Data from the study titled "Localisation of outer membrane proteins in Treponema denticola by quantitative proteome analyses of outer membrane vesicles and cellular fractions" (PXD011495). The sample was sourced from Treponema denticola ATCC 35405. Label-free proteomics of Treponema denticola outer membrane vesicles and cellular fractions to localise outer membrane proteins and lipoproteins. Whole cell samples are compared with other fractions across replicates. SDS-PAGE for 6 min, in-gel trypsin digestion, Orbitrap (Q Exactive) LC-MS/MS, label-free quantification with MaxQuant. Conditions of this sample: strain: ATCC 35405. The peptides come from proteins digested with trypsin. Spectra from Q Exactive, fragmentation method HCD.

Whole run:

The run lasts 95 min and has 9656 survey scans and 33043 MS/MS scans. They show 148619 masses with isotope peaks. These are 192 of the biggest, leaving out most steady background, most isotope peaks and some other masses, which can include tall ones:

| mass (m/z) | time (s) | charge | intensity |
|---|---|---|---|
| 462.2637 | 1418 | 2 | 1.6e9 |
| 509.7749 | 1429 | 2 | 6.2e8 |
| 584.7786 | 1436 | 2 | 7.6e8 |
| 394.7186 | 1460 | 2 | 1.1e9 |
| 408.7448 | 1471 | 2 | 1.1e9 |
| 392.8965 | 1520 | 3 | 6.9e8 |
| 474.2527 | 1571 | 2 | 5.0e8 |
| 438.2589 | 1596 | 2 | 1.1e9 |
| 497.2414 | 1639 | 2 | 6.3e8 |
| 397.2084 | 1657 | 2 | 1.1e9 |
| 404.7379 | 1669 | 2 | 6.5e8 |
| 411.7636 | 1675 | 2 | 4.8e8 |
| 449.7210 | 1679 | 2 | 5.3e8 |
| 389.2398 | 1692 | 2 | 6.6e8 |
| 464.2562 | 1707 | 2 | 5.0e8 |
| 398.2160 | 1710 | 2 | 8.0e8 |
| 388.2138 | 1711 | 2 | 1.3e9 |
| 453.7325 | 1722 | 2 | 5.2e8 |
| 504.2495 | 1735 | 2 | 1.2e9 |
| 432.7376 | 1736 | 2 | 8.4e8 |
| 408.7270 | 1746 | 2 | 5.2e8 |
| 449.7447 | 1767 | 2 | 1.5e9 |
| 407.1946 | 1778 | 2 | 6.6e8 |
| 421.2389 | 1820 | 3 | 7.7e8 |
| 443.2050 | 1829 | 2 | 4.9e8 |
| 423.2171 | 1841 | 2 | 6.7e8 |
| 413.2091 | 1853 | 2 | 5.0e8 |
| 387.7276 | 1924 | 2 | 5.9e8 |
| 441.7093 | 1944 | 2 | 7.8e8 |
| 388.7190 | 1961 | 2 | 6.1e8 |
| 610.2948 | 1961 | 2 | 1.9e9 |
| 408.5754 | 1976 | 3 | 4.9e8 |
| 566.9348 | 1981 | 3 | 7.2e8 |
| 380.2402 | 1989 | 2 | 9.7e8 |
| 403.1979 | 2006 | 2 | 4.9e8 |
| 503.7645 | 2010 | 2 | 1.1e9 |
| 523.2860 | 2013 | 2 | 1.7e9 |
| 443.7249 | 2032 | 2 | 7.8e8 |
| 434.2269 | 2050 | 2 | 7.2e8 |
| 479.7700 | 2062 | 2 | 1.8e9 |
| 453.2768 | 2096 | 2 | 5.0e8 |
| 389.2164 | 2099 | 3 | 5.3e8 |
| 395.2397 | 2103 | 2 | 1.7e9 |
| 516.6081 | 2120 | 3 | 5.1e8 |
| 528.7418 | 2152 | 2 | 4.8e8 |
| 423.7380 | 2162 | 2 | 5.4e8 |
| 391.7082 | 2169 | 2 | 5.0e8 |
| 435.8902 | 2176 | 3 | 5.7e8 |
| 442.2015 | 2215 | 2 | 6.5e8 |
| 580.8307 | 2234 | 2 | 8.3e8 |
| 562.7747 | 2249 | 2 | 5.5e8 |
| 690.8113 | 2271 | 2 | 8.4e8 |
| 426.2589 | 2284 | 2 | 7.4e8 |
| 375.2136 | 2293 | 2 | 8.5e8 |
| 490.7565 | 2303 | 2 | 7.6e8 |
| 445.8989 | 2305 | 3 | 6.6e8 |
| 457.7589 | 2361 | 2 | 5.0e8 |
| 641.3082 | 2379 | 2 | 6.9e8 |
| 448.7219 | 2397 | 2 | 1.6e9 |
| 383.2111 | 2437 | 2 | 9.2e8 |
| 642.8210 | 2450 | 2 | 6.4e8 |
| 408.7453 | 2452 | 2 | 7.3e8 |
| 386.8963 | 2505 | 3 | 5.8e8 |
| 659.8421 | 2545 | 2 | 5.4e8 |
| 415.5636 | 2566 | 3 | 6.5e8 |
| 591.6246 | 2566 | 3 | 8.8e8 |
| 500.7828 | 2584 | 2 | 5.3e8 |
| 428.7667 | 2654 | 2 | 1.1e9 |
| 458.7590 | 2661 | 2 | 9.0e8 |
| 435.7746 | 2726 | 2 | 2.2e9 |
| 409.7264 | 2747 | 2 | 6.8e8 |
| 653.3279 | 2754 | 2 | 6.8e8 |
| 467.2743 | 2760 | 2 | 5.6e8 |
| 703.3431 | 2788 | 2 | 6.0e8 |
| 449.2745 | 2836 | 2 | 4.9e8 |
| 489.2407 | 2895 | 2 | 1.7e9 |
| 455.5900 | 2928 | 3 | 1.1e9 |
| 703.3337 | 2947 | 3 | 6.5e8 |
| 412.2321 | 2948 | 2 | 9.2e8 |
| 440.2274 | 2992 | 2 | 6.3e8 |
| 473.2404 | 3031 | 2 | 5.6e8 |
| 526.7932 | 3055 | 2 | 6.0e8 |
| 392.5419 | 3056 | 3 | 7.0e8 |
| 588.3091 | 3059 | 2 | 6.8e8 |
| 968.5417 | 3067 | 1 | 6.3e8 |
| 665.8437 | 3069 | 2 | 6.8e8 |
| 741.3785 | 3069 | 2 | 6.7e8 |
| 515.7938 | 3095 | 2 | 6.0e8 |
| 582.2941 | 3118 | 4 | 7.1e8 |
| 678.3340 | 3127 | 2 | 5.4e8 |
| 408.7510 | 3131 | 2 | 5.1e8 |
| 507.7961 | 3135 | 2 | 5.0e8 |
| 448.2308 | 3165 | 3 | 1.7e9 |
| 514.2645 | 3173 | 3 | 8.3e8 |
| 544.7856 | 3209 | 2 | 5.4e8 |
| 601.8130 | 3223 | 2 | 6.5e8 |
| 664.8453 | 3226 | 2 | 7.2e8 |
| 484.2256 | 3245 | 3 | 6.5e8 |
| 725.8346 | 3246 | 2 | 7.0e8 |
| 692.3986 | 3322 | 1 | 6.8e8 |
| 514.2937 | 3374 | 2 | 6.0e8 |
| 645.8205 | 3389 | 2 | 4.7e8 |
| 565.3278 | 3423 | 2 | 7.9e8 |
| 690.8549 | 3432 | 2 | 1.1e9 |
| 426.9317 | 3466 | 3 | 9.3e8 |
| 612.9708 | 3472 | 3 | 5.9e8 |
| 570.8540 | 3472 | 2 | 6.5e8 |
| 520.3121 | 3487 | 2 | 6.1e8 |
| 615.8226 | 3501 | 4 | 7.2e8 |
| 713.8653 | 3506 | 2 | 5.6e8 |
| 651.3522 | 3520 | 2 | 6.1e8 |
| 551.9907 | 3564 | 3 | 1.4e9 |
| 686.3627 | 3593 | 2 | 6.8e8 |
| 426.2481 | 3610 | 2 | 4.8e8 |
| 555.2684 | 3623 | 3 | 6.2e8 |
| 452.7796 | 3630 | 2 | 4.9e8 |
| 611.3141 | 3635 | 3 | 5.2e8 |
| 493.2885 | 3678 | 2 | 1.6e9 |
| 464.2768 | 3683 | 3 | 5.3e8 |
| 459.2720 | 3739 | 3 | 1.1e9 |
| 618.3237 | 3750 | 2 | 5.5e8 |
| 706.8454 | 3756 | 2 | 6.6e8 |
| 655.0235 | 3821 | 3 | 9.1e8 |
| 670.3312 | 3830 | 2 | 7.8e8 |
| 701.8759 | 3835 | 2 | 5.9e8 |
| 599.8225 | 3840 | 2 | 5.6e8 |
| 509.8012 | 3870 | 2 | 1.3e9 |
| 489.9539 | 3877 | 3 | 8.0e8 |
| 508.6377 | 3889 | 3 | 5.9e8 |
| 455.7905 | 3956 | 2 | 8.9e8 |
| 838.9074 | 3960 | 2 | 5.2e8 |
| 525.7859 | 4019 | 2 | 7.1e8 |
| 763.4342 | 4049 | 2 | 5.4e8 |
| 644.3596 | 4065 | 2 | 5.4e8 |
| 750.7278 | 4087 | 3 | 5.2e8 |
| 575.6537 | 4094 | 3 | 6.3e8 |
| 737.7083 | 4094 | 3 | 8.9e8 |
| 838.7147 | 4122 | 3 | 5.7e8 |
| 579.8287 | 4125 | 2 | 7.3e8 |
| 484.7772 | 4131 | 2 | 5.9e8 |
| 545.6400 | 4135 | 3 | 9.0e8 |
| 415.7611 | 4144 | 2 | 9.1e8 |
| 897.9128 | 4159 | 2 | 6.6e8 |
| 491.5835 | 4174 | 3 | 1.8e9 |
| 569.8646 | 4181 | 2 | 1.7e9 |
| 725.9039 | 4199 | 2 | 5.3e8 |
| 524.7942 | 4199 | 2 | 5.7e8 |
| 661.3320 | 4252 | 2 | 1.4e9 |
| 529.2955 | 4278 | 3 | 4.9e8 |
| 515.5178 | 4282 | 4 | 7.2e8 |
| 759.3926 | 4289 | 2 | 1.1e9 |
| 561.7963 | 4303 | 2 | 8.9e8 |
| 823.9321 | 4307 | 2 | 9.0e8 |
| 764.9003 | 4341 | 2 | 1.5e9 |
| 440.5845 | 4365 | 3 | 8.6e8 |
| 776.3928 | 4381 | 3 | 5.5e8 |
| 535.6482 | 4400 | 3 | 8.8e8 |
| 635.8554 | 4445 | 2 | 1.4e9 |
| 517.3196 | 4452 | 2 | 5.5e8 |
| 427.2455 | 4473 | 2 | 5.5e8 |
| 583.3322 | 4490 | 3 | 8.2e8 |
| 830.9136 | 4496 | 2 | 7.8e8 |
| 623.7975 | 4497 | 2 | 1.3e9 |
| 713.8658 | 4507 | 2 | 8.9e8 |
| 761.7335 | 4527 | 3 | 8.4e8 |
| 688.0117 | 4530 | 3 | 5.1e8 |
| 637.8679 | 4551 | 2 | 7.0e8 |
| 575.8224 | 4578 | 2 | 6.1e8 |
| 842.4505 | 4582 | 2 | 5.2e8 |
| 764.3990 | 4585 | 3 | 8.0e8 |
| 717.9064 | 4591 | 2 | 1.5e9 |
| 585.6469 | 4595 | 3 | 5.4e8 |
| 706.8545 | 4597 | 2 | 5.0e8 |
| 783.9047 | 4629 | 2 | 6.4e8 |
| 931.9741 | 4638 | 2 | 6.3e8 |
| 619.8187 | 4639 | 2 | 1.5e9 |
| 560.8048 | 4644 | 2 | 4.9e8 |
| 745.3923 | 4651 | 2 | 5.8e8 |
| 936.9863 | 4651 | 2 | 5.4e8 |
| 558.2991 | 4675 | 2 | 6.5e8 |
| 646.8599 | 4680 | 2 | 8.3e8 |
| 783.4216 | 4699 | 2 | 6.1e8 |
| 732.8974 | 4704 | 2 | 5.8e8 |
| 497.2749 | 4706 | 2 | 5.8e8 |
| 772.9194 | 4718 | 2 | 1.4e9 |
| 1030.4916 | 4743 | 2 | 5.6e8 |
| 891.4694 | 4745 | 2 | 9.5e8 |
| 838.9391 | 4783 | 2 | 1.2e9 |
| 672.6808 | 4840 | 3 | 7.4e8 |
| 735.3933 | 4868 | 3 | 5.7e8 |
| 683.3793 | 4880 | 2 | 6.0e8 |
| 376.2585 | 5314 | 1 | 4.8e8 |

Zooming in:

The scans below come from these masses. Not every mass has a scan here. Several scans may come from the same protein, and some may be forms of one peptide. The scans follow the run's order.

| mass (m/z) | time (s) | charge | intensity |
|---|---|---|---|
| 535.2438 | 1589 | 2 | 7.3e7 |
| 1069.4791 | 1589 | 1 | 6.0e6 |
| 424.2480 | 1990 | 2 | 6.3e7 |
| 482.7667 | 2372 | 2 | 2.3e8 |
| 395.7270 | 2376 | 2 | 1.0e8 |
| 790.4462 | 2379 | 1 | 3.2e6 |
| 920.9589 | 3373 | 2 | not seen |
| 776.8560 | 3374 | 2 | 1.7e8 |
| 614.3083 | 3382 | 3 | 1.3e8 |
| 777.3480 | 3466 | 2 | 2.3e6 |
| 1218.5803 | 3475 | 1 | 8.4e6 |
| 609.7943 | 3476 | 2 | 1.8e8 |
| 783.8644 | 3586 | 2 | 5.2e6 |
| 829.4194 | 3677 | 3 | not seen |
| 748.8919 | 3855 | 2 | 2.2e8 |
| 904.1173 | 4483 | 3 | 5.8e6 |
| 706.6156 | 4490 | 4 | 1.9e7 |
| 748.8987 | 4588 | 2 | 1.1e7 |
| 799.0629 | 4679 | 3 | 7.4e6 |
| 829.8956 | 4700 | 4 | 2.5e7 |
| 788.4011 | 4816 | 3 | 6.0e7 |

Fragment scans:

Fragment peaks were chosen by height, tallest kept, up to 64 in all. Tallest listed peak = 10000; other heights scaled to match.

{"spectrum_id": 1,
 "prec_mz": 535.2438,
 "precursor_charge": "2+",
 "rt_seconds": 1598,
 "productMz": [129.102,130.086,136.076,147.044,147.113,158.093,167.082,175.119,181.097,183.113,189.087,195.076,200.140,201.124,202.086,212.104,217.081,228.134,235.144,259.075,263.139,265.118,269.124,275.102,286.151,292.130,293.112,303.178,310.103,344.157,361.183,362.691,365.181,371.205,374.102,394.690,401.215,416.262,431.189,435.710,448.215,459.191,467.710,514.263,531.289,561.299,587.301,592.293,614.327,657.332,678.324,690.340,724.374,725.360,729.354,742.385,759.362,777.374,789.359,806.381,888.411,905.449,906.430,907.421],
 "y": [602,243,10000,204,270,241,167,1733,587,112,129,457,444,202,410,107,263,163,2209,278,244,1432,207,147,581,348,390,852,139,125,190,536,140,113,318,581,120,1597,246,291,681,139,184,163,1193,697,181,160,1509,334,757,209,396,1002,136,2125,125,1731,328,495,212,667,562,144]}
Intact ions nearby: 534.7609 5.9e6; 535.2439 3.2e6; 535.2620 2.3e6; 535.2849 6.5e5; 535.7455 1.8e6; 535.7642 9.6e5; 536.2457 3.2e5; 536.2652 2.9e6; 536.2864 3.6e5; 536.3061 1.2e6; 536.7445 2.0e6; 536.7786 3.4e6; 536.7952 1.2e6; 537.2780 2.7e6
Hits: {"YESEISGER": 0.99}
Matched peaks:
y1: 175.12
y3: 361.18
y4: 448.22
y5: 561.30
y6: 690.34
y7: 777.37
b2: 293.11
y1-NH3: 158.09
y2-H2O: 286.15
y3-NH3: 344.16
y4-NH3: 431.19
y7-H2O: 759.36
y8-H2O: 888.41
b2-H2O: 275.10
a2: 265.12
int IS-H2O: 183.11
int ES-CO: 189.09
int IS: 201.12
int ES: 217.08
immonium Y: 136.08
Looks chimeric with: VYQM[+15.9949]DIQR [z=2] - b2 263.14, y2 303.18, y3 416.26, y4 531.29, y5 678.32, y6 806.38

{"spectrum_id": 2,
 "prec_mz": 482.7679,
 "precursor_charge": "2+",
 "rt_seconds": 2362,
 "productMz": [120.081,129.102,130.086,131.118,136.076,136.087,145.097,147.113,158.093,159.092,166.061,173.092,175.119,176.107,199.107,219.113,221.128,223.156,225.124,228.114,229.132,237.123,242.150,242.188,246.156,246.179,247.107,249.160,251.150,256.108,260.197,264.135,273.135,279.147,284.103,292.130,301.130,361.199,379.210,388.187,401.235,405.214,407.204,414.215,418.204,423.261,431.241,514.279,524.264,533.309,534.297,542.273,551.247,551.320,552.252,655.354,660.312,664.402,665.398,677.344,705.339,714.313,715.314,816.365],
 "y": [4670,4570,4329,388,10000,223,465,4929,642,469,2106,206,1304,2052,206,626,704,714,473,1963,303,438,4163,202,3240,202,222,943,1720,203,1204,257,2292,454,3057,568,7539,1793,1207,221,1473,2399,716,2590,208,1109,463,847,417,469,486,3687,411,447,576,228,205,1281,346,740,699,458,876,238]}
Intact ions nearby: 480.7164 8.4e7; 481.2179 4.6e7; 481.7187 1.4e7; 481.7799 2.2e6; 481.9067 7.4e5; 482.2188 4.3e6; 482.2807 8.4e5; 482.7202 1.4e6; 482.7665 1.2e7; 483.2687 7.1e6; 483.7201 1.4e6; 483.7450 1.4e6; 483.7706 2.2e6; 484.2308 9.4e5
Hits: {"YHLQYIK": 0.99}
Matched peaks:
y1: 147.11
y2: 260.20
y3: 423.26
y4: 551.32
y5: 664.40
y6^2: 401.24
b2: 301.13
b3: 414.22
b4: 542.27
b5: 705.34
y1-H2O: 129.10
y1-NH3: 130.09
y2-H2O: 242.19
y4-H2O: 533.31
y4-NH3: 534.30
b4-H2O: 524.26
a2: 273.14
a4: 514.28
a5: 677.34
int HL-CO: 223.16
int LQ: 242.15
int HL: 251.15
int QY-CO: 264.14
int QY: 292.13
int HLQ: 379.21
int LQY: 405.21
immonium Y: 136.08

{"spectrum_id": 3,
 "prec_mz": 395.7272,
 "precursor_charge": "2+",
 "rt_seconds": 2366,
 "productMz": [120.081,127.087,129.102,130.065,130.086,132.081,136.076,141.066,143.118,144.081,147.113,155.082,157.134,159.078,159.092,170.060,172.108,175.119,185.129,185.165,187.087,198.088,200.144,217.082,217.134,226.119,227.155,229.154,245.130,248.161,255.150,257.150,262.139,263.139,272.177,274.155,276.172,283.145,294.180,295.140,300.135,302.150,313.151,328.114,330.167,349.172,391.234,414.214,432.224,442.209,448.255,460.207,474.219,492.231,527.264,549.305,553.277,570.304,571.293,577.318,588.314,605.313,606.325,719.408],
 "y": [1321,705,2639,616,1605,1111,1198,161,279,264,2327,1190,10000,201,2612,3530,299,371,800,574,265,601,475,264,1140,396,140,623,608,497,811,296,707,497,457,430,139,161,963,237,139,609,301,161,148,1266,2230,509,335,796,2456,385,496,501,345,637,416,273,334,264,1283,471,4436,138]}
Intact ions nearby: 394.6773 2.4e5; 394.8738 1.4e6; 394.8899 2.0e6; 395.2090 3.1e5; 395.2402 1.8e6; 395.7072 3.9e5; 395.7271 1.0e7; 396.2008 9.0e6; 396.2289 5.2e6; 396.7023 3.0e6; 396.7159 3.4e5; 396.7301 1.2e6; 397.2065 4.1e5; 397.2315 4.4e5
Hits: {"AIGTGPFK": 0.99}
Matched peaks:
y1: 147.11
y2: 294.18
y3: 391.23
y4: 448.26
y5: 549.31
y6: 606.33
y7: 719.41
b2: 185.13
y1-H2O: 129.10
y1-NH3: 130.09
y2-H2O: 276.17
y6-H2O: 588.31
a2: 157.13
int GP-CO: 127.09
int GT-H2O: 141.07
int GP: 155.08
int GT: 159.08
int PF-CO: 217.13
int PF: 245.13
int GPF: 302.15
int GTGP: 313.15
immonium F: 120.08

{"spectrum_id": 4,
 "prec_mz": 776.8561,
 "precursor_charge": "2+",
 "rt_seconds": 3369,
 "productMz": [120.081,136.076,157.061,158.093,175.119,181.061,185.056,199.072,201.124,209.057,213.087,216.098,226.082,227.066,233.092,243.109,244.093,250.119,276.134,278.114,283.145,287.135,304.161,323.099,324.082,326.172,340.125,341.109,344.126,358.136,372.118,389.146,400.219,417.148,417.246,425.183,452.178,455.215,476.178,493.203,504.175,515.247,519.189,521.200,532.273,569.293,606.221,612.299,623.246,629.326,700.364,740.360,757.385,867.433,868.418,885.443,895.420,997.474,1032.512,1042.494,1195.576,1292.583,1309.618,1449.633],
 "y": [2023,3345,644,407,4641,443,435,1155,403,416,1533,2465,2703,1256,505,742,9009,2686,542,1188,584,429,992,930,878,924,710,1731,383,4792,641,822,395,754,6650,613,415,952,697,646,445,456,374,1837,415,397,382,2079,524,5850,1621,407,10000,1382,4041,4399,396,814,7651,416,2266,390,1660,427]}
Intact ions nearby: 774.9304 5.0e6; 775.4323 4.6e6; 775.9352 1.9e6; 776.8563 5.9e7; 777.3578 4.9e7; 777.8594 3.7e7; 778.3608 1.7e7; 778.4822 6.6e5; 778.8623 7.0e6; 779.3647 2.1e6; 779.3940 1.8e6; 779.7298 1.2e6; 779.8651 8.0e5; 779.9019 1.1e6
Hits: {"NENYFQGAPDIER": 0.99}
Matched peaks:
y1: 175.12
y2: 304.16
y3: 417.25
y4: 532.27
y5: 629.33
y6: 700.36
y7: 757.39
y8: 885.44
y9: 1032.51
y10: 1195.58
y11: 1309.62
b2: 244.09
b3: 358.14
b4: 521.20
y1-NH3: 158.09
y2-NH3: 287.14
y3-NH3: 400.22
y4-NH3: 515.25
y5-NH3: 612.30
y7-NH3: 740.36
y8-H2O: 867.43
y8-NH3: 868.42
y11-NH3: 1292.58
b2-H2O: 226.08
b2-NH3: 227.07
b3-H2O: 340.13
b3-NH3: 341.11
b4-NH3: 504.18
a2: 216.10
a4: 493.20
int PD: 213.09
int NY-CO: 250.12
int FQ: 276.13
int NY: 278.11
int PDI: 326.17
int NYF: 425.18
int PDIE: 455.22
immonium F: 120.08
immonium Y: 136.08

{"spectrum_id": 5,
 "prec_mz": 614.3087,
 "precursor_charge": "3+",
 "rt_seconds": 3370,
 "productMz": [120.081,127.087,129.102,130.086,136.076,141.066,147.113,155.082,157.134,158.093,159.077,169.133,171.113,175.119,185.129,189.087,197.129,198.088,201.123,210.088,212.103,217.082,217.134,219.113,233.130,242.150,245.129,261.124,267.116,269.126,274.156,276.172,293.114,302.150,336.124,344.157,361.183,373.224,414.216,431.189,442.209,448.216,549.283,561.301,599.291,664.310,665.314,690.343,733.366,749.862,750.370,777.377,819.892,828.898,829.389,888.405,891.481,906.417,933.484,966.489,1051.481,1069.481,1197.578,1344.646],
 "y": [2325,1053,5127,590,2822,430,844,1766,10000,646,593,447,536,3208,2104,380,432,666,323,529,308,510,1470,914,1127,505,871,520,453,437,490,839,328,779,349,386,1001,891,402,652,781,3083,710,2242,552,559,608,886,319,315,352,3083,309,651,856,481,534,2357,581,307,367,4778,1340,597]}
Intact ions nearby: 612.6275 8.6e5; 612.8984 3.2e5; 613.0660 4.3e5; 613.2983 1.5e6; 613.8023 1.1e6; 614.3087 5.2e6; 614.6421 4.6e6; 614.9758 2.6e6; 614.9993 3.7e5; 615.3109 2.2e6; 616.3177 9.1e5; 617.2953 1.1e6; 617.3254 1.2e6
Compared with scan 1, the neutral mass is about 771.43 Da heavier. Recurring here: scan 1's y1, y3, y4, y5, y6 and y7.
Hits: {"AIGTGPFKYESEISGER": 0.99}
Matched peaks:
y1: 175.12
y3: 361.18
y4: 448.22
y5: 561.30
y6: 690.34
y7: 777.38
y8: 906.42
y9: 1069.48
y10: 1197.58
y10^2: 599.29
y11: 1344.65
y13^2: 749.86
y15^2: 828.90
b2: 185.13
b3: 242.15
y1-NH3: 158.09
y3-NH3: 344.16
y4-NH3: 431.19
y8-H2O: 888.41
y11-NH3^2: 664.31
y15-H2O^2: 819.89
a2: 157.13
int GP-CO: 127.09
int GT-H2O: 141.07
int GP: 155.08
int GT: 159.08
int IG: 171.11
int ES-CO: 189.09
int IS: 201.12
int ES: 217.08
int PF-CO: 217.13
int PF: 245.13
int FK: 276.17
int YE: 293.11
int GPF: 302.15
int PFK: 373.22
immonium F: 120.08
immonium Y: 136.08
y13^2 M+1: 750.37

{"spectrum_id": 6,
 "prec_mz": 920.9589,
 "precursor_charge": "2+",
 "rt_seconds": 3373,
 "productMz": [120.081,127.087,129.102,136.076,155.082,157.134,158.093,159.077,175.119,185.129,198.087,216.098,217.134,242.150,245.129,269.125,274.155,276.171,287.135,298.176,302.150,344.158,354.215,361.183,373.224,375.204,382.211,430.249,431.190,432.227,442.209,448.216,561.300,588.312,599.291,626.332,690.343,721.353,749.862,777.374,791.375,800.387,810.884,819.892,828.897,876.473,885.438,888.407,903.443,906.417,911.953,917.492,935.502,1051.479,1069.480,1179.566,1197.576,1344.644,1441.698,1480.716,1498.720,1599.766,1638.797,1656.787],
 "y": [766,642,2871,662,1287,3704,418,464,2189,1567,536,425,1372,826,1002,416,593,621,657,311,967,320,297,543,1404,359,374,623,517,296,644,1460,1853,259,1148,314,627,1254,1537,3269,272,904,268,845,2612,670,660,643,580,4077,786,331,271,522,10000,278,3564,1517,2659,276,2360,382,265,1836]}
Same neutral mass as scan 5, at another charge and at about the same time. Recurring here: that scan's y7, y8, y9, y10, y10^2, y11, y13^2 and y15^2.
Hits: {"AIGTGPFKYESEISGER": 0.99}
Matched peaks:
y1: 175.12
y3: 361.18
y4: 448.22
y5: 561.30
y6: 690.34
y7: 777.37
y8: 906.42
y9: 1069.48
y10: 1197.58
y10^2: 599.29
y11: 1344.64
y12: 1441.70
y12^2: 721.35
y13: 1498.72
y13^2: 749.86
y14: 1599.77
y14^2: 800.39
y15: 1656.79
y15^2: 828.90
y16^2: 885.44
b2: 185.13
b3: 242.15
b9: 935.50
y1-NH3: 158.09
y2-NH3: 287.14
y3-NH3: 344.16
y4-NH3: 431.19
y8-H2O: 888.41
y9-H2O: 1051.48
y10-H2O: 1179.57
y14-H2O^2: 791.38
y15-H2O^2: 819.89
b5-H2O: 382.21
b7-H2O: 626.33
b9-H2O: 917.49
a2: 157.13
prec-H2O^2: 911.95
int GP-CO: 127.09
int GP: 155.08
int GT: 159.08
int GTG-H2O: 198.09
int GTG: 216.10
int PF-CO: 217.13
int PF: 245.13
int FK: 276.17
int GPF: 302.15
int PFK: 373.22
int GPFK: 430.25
immonium F: 120.08
immonium Y: 136.08

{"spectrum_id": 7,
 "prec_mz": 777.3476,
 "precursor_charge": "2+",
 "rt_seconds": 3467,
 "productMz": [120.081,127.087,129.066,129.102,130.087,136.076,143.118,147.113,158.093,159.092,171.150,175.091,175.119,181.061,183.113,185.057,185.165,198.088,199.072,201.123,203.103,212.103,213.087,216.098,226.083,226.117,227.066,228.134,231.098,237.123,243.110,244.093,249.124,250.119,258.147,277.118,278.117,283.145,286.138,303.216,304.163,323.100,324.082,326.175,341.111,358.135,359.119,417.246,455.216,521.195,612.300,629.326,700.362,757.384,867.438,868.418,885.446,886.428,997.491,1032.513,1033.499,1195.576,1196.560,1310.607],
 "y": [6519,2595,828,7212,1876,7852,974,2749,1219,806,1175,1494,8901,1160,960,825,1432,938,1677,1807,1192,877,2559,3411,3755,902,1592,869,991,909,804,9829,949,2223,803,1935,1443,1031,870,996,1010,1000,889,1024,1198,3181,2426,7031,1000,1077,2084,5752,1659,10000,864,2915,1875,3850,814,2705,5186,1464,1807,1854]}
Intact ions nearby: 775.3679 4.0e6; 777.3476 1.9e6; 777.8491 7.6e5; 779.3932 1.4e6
Hits: {"NENYFQ[+0.9840]GAPDIER": 0.50, "NEN[+0.9840]YFQGAPDIER": 0.45}
Matched peaks (top candidate):
y1: 175.12
y2: 304.16
y3: 417.25
y5: 629.33
y6: 700.36
y7: 757.38
y8: 886.43
y9: 1033.50
y10: 1196.56
y11: 1310.61
b2: 244.09
b3: 358.14
b4: 521.20
y1-NH3: 158.09
y5-NH3: 612.30
y8-H2O: 868.42
b2-H2O: 226.08
b2-NH3: 227.07
b3-NH3: 341.11
a2: 216.10
int GA: 129.07
int PD: 213.09
int GAP: 226.12
int FQ[+0.9840]-CO: 249.12
int FQ[+0.9840]: 277.12
int PDIE: 455.22
immonium F: 120.08
immonium Y: 136.08

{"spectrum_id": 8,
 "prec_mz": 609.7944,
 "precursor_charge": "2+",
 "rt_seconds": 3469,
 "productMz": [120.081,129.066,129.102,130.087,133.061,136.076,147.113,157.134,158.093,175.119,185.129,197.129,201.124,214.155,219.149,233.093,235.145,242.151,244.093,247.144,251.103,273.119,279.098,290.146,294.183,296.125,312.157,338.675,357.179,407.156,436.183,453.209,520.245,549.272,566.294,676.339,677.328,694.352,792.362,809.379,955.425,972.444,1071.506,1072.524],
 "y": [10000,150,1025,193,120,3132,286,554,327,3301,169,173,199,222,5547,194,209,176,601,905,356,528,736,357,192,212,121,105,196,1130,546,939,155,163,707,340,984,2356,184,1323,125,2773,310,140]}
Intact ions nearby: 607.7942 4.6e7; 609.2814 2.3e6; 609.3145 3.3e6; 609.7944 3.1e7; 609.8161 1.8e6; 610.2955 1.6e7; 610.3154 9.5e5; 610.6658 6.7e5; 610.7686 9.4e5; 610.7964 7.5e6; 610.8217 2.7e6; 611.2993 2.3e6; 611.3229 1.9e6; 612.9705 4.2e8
Hits: {"FVYDQIYDR": 0.99}
Matched peaks:
y1: 175.12
y2: 290.15
y3: 453.21
y4: 566.29
y5: 694.35
y6: 809.38
y7: 972.44
y8: 1071.51
b2: 247.14
y1-NH3: 158.09
y2-NH3: 273.12
y3-NH3: 436.18
y4-NH3: 549.27
y5-H2O: 676.34
y5-NH3: 677.33
y5-H2O^2: 338.68
y7-NH3: 955.43
a2: 219.15
int QI-CO: 214.16
int QI: 242.15
int DQ: 244.09
int YD-CO: 251.10
int YD: 279.10
int DQI: 357.18
int YDQ: 407.16
immonium F: 120.08
immonium Y: 136.08

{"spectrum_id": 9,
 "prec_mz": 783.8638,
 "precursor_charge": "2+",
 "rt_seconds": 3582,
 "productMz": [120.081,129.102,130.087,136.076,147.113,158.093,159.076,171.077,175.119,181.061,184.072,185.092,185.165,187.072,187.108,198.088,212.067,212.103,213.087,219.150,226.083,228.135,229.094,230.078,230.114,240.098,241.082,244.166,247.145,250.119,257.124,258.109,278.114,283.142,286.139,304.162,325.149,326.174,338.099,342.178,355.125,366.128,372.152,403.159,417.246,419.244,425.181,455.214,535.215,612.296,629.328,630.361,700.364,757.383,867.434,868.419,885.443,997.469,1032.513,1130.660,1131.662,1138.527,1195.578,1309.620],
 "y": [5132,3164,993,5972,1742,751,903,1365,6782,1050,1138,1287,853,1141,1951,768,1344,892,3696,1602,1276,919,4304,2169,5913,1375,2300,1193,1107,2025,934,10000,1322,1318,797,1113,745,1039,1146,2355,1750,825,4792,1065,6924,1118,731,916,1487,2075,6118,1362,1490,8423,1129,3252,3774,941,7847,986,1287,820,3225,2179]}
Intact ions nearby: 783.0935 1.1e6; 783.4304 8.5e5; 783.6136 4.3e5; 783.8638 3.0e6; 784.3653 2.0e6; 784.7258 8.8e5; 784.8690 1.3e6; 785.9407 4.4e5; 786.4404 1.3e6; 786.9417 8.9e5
Compared with scan 4, this peptide measures about 14.02 Da heavier. The peaks in common include scan 4's y3, y5, y6, y7, y8, y9, y10 and y11. Shifted by that mass: that scan's b2 to 258.11, b3 to 372.15, b4 to 535.22.
Hits: {"NE[+14.0157]NYFQGAPDIER": 0.90}
Matched peaks:
y1: 175.12
y2: 304.16
y3: 417.25
y5: 629.33
y6: 700.36
y7: 757.38
y8: 885.44
y9: 1032.51
y10: 1195.58
y11: 1309.62
b2: 258.11
b3: 372.15
b4: 535.22
y1-NH3: 158.09
y5-NH3: 612.30
y8-H2O: 867.43
y8-NH3: 868.42
b2-H2O: 240.10
b2-NH3: 241.08
b3-NH3: 355.13
a2: 230.11
int PD-CO: 185.09
int PD: 213.09
int NY-CO: 250.12
int QGA: 257.12
int NY: 278.11
int PDI: 326.17
int NYF: 425.18
int PDIE: 455.21
immonium F: 120.08
immonium Y: 136.08

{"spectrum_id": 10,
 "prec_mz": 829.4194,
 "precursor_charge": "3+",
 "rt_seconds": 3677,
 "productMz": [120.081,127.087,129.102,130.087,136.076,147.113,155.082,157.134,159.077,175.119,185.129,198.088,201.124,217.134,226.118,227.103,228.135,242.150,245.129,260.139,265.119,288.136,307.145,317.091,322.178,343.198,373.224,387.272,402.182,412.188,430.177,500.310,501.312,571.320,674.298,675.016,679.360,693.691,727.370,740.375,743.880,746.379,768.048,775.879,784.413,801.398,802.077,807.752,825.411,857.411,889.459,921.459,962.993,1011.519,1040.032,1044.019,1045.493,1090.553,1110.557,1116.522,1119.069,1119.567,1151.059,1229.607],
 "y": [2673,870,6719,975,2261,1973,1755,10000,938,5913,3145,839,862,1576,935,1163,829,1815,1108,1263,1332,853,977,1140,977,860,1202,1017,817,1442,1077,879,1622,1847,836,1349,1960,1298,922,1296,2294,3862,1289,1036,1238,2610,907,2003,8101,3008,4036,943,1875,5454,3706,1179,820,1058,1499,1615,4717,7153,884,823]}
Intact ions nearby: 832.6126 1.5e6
Hits: {"AIGTGPFKYESEISGERM[+15.9949]ELVR picked at isotope +1": 0.90}
Matched peaks:
y1: 175.12
y3: 387.27
y13^2: 775.88
y14^2: 857.41
y15^2: 921.46
y20^2: 1151.06
b2: 185.13
b3: 242.15
b4: 343.20
y13-CH4SO^2: 743.88
y14-CH4SO^2: 825.41
y15-CH4SO^2: 889.46
y20-CH4SO^2: 1119.07
a2: 157.13
prec-CH4SO^3: 807.75
int PFK: 373.22
immonium F: 120.08
immonium Y: 136.08
y20-CH4SO^2 M+1: 1119.57

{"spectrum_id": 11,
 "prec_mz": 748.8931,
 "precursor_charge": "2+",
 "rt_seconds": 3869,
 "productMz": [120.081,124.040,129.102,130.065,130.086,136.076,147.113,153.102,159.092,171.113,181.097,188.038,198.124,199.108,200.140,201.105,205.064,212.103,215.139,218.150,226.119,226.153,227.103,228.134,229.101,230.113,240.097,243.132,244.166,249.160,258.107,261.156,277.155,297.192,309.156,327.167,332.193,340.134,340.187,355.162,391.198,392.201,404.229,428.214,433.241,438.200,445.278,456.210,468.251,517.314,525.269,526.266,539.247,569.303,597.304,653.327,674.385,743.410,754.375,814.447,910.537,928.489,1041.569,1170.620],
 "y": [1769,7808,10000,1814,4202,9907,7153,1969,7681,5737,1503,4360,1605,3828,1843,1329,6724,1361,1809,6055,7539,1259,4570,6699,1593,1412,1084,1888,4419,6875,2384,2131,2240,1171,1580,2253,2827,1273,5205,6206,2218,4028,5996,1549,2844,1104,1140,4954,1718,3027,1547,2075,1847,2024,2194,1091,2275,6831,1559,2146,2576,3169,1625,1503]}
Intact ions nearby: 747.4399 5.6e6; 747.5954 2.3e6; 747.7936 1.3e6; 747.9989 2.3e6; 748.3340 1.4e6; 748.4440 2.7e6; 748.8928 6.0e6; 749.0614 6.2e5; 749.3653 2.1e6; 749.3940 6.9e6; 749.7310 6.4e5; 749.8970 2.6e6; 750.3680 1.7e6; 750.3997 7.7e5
Hits: {"TPQEINAPELWAK": 0.99}
Matched peaks:
y1: 147.11
y2: 218.15
y3: 404.23
y4: 517.31
y6: 743.41
y7: 814.45
y8: 928.49
y9: 1041.57
y10: 1170.62
b2: 199.11
b3: 327.17
b4: 456.21
b7: 754.38
y1-H2O: 129.10
y1-NH3: 130.09
y2-H2O: 200.14
b2-H2O: 181.10
b3-H2O: 309.16
b4-H2O: 438.20
a2: 171.11
a4: 428.21
int PEL: 340.19
int PQE: 355.16
int PELW: 526.27
int PELWA: 597.30
int PQEINA: 653.33
immonium W: 159.09

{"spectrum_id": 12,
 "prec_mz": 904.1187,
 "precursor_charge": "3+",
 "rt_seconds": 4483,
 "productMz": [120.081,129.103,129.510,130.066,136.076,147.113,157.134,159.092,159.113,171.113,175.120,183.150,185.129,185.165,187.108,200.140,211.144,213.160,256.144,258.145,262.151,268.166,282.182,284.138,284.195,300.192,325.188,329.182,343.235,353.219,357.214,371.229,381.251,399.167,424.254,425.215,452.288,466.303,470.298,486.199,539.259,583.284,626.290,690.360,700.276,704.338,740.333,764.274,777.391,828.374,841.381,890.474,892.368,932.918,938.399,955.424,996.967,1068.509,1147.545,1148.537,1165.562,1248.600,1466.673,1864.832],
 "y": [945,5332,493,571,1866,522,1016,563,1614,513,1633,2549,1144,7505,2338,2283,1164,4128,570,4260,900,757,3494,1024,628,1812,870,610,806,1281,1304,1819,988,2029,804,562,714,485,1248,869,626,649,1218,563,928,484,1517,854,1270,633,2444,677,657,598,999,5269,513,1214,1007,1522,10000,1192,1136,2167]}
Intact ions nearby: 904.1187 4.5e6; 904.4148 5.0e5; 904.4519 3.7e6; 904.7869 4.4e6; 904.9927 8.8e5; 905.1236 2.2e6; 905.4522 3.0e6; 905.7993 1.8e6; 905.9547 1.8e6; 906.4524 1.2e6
Hits: {"IVSVAIAKPWDSM[+15.9949]MPLNTNSNYSR": 0.50, "IVSVAIAKPWDSMM[+15.9949]PLNTNSNYSR": 0.45}
Matched peaks (top candidate):
y1: 175.12
y2: 262.15
y3: 425.22
y4: 539.26
y5: 626.29
y6: 740.33
y7: 841.38
y8: 955.42
y9: 1068.51
y10: 1165.56
y10^2: 583.28
b2: 213.16
b3: 300.19
b5: 470.30
y8-NH3: 938.40
y10-H2O: 1147.55
y10-NH3: 1148.54
y13-CH4SO: 1466.67
y16-CH4SO: 1864.83
b3-H2O: 282.18
b4-H2O: 381.25
b5-H2O: 452.29
a2: 185.17
int AI-CO: 157.13
int VS-CO: 159.11
int VA: 171.11
int PL-CO: 183.15
int AI: 185.13
int VS: 187.11
int AK: 200.14
int PL: 211.14
int PW-CO: 256.14
int SVA: 258.15
int PW: 284.14
int VAI: 284.20
int PLN: 325.19
int LNT: 329.18
int VSVA: 357.21
int SVAI: 371.23
int PWD: 399.17
int PWDS: 486.20
int PWDSM[+15.9949]M: 764.27
immonium Y: 136.08
immonium W: 159.09

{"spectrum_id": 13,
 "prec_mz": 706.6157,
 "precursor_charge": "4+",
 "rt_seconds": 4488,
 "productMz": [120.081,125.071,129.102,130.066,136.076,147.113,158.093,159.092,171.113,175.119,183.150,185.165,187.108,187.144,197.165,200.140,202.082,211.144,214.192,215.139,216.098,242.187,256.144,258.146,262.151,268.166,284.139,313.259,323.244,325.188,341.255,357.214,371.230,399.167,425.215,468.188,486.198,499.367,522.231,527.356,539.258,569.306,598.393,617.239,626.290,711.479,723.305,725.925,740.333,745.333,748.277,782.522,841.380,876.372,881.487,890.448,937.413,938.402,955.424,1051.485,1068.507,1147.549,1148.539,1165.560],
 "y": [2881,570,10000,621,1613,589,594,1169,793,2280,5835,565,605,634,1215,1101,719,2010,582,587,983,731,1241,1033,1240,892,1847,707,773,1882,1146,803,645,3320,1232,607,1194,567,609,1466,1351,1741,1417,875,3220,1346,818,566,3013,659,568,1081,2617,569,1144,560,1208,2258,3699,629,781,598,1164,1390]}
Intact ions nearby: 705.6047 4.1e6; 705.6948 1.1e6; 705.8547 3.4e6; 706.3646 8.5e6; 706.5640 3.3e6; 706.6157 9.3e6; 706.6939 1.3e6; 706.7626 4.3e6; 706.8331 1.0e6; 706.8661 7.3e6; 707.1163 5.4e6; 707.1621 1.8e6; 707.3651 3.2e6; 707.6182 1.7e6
Hits: {"KIVSVAIAKPWDSMMPLNTNSNYSR picked at isotope +1": 0.99}
Matched peaks:
y1: 175.12
y2: 262.15
y3: 425.22
y4: 539.26
y5: 626.29
y6: 740.33
y7: 841.38
y8: 955.42
y9: 1068.51
y10: 1165.56
y20^2: 1148.54
b2: 242.19
b3: 341.26
b5: 527.36
b6: 598.39
b7: 711.48
b8: 782.52
y1-NH3: 158.09
y4-NH3: 522.23
y6-NH3: 723.31
y8-H2O: 937.41
y8-NH3: 938.40
y9-NH3: 1051.49
y10-H2O: 1147.55
b3-H2O: 323.24
a2: 214.19
a3: 313.26
int VA: 171.11
int PL-CO: 183.15
int VS: 187.11
int AK: 200.14
int NS: 202.08
int PL: 211.14
int NT: 216.10
int PW-CO: 256.14
int SVA: 258.15
int PW: 284.14
int PLN: 325.19
int VSVA: 357.21
int SVAI: 371.23
int PWD: 399.17
int PWDS: 486.20
int PWDSM: 617.24
int PWDSMM: 748.28
immonium Y: 136.08
immonium W: 159.09

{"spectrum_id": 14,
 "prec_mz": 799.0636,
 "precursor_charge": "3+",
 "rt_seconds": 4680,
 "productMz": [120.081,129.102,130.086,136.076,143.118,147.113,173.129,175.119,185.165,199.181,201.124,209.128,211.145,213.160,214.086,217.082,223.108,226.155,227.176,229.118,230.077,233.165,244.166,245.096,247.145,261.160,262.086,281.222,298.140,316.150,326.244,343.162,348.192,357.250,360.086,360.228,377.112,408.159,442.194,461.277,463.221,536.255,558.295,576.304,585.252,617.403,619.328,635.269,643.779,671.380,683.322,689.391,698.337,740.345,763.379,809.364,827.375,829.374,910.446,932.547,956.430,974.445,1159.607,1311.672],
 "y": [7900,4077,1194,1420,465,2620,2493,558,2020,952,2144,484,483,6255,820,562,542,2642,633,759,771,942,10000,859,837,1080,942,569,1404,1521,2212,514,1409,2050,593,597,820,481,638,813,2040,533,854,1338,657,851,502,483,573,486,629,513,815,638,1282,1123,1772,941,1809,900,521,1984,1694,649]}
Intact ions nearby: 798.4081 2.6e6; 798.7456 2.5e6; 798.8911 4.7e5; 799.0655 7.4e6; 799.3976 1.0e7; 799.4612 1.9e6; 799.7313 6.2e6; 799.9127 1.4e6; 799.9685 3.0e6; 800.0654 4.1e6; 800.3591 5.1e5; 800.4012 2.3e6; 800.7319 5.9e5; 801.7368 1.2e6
Hits: {"KPM[+15.9949]YFGSFM[+15.9949]NDLDTVFIIPK": 0.99}
Matched peaks:
y1: 147.11
y2: 244.17
y3: 357.25
y5: 617.40
y8: 932.55
b2: 226.16
b4: 536.26
b5: 683.32
b6: 740.35
b7: 827.38
b8: 974.45
y1-H2O: 129.10
y1-NH3: 130.09
b2-NH3: 209.13
b5-CH4SO: 619.33
b7-CH4SO: 763.38
b7-H2O: 809.36
b8-CH4SO: 910.45
b8-H2O: 956.43
int TV-CO: 173.13
int II-CO: 199.18
int TV: 201.12
int IP: 211.15
int DT: 217.08
int II: 227.18
int DL: 229.12
int ND: 230.08
int FI-CO: 233.17
int PM[+15.9949]: 245.10
int VF: 247.15
int FI: 261.16
int M[+15.9949]N: 262.09
int DTV-H2O: 298.14
int DTV: 316.15
int NDL: 343.16
int TVF: 348.19
int VFI: 360.23
int M[+15.9949]ND: 377.11
int PM[+15.9949]Y: 408.16
int TVFI: 461.28
int DTVF: 463.22
immonium F: 120.08
immonium Y: 136.08

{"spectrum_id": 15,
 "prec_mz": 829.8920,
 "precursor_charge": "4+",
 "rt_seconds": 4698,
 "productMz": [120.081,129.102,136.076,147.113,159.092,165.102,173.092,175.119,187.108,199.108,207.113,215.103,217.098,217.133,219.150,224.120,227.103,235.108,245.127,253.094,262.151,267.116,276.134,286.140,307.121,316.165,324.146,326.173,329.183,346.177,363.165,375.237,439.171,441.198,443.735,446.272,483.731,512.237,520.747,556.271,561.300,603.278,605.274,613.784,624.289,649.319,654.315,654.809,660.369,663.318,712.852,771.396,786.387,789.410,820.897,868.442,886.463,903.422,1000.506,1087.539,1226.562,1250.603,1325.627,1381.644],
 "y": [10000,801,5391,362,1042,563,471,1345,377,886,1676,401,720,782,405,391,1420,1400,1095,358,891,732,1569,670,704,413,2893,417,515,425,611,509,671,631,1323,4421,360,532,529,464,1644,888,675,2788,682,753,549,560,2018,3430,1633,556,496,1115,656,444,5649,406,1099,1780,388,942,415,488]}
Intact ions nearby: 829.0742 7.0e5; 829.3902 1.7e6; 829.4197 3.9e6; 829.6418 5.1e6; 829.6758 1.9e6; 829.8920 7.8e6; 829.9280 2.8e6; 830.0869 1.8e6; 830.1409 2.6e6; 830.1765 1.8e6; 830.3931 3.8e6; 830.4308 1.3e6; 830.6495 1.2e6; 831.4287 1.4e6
Hits: {"WHDGKPFTAADVVFSFQ[+0.9840]MYSNPEVDALSR picked at isotope +1": 0.70, "WHDGKPFTAADVVFSFQMYSNPEVDALSR picked at isotope +2": 0.20}
Matched peaks (top candidate):
y1: 175.12
y2: 262.15
y3: 375.24
y4: 446.27
y5: 561.30
y6: 660.37
y7: 789.41
y8: 886.46
y8^2: 443.74
y9: 1000.51
y10: 1087.54
y11: 1250.60
y12: 1381.64
b2: 324.15
b3: 439.17
b5: 624.29
b9^2: 520.75
b10^2: 556.27
b11: 1226.56
b11^2: 613.78
b12: 1325.63
b12^2: 663.32
b13^2: 712.85
b14^2: 786.39
y2-NH3: 245.13
y7-H2O: 771.40
b9-NH3^2: 512.24
b11-NH3^2: 605.27
b12-H2O^2: 654.32
b12-NH3^2: 654.81
b15-H2O^2: 820.90
int TA: 173.09
int DV-CO: 187.11
int PE-CO: 199.11
int FS-CO: 207.11
int DV: 215.10
int FS-H2O: 217.10
int PE: 227.10
int FS: 235.11
int HD: 253.09
int ADV: 286.14
int PEV: 326.17
int PFT: 346.18
int PEVD: 441.20
int PFTAAD: 603.28
immonium F: 120.08
immonium Y: 136.08
immonium W: 159.09

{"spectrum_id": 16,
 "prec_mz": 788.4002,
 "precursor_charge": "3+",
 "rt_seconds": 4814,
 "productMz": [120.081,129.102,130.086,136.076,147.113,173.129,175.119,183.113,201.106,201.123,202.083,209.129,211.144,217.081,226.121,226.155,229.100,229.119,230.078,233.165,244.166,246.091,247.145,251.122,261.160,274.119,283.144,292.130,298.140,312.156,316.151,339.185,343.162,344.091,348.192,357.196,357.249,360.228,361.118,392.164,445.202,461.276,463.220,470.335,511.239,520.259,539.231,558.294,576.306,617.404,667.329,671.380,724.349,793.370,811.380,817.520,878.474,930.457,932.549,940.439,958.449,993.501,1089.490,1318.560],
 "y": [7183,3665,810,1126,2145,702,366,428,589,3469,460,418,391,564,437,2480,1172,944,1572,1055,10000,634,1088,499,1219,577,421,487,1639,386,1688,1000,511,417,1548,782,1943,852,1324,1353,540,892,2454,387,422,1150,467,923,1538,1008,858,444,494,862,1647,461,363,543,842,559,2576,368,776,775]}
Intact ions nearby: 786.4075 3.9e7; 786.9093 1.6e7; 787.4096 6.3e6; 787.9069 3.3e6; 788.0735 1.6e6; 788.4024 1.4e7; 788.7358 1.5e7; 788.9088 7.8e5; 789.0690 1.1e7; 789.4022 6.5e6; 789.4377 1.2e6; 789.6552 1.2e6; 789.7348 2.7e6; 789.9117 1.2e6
Against scan 14, the neutral mass is about 31.99 Da lighter. The peaks in common include scan 14's b2, y1, y2, y3, y5 and y8.
Hits: {"KPMYFGSFMNDLDTVFIIPK": 0.99}
Matched peaks:
y1: 147.11
y2: 244.17
y3: 357.25
y4: 470.34
y5: 617.40
y7: 817.52
y8: 932.55
b2: 226.16
b3: 357.20
b4: 520.26
b5: 667.33
b6: 724.35
b7: 811.38
b8: 958.45
b9: 1089.49
b11: 1318.56
y1-H2O: 129.10
y1-NH3: 130.09
b2-NH3: 209.13
b3-H2O: 339.19
b7-H2O: 793.37
b8-H2O: 940.44
a8: 930.46
int TV-CO: 173.13
int TV-H2O: 183.11
int PM-CO: 201.11
int TV: 201.12
int ND-CO: 202.08
int IP: 211.14
int DT: 217.08
int PM: 229.10
int DL: 229.12
int ND: 230.08
int FI-CO: 233.17
int MN: 246.09
int VF: 247.15
int FI: 261.16
int FGS-H2O: 274.12
int FGS: 292.13
int DTV-H2O: 298.14
int DTV: 316.15
int NDL: 343.16
int TVF: 348.19
int VFI: 360.23
int MND: 361.12
int PMY: 392.16
int TVFI: 461.28
int DTVF: 463.22
int PMYF: 539.23
immonium F: 120.08
immonium Y: 136.08

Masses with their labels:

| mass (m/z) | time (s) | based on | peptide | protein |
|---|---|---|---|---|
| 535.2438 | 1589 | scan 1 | YESEISGER | Oligopeptide/dipeptide ABC transporter, peptide-binding protein (Q73N82) |
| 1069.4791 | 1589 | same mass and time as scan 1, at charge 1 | YESEISGER | Oligopeptide/dipeptide ABC transporter, peptide-binding protein (Q73N82) |
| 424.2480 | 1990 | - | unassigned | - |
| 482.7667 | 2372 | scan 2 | YHLQYIK | Oligopeptide/dipeptide ABC transporter, peptide-binding protein (Q73N82) |
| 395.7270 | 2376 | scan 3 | AIGTGPFK | Oligopeptide/dipeptide ABC transporter, peptide-binding protein (Q73N82) |
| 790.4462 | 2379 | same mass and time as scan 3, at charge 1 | AIGTGPFK | Oligopeptide/dipeptide ABC transporter, peptide-binding protein (Q73N82) |
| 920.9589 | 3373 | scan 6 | AIGTGPFKYESEISGER | Oligopeptide/dipeptide ABC transporter, peptide-binding protein (Q73N82) |
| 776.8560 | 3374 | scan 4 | NENYFQGAPDIER | Oligopeptide/dipeptide ABC transporter, peptide-binding protein (Q73N82) |
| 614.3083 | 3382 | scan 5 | AIGTGPFKYESEISGER | Oligopeptide/dipeptide ABC transporter, peptide-binding protein (Q73N82) |
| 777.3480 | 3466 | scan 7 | NENYFQ[+0.9840]GAPDIER (site uncertain) | Oligopeptide/dipeptide ABC transporter, peptide-binding protein (Q73N82) |
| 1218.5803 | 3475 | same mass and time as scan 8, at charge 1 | FVYDQIYDR | Oligopeptide/dipeptide ABC transporter, peptide-binding protein (Q73N82) |
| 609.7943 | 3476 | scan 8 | FVYDQIYDR | Oligopeptide/dipeptide ABC transporter, peptide-binding protein (Q73N82) |
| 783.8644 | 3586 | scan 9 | NE[+14.0157]NYFQGAPDIER | Oligopeptide/dipeptide ABC transporter, peptide-binding protein (Q73N82) |
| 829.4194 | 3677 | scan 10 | AIGTGPFKYESEISGERM[+15.9949]ELVR picked at isotope +1 | Oligopeptide/dipeptide ABC transporter, peptide-binding protein (Q73N82) |
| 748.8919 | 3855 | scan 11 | TPQEINAPELWAK | Oligopeptide/dipeptide ABC transporter, peptide-binding protein (Q73N82) |
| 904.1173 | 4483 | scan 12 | IVSVAIAKPWDSM[+15.9949]MPLNTNSNYSR (site uncertain) | Oligopeptide/dipeptide ABC transporter, peptide-binding protein (Q73N82) |
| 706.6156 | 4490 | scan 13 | KIVSVAIAKPWDSMMPLNTNSNYSR picked at isotope +1 | Oligopeptide/dipeptide ABC transporter, peptide-binding protein (Q73N82) |
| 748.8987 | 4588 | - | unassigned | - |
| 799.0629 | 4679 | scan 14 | KPM[+15.9949]YFGSFM[+15.9949]NDLDTVFIIPK | Oligopeptide/dipeptide ABC transporter, peptide-binding protein (Q73N82) |
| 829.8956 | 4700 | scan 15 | WHDGKPFTAADVVFSFQ[+0.9840]MYSNPEVDALSR picked at isotope +1 (uncertain) | Oligopeptide/dipeptide ABC transporter, peptide-binding protein (Q73N82) |
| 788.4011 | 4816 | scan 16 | KPMYFGSFMNDLDTVFIIPK | Oligopeptide/dipeptide ABC transporter, peptide-binding protein (Q73N82) |

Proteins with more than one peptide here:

- Scans 1, 2, 3, 4, 5, 6, 7, 8, 9, 10, 11, 12, 13, 14, 15 and 16: 12 peptides of Oligopeptide/dipeptide ABC transporter, peptide-binding protein (TDE_1273, Q73N82). These scans cover residues 38-71, 108-143, 173-192 and 199-246 of its 531 residues.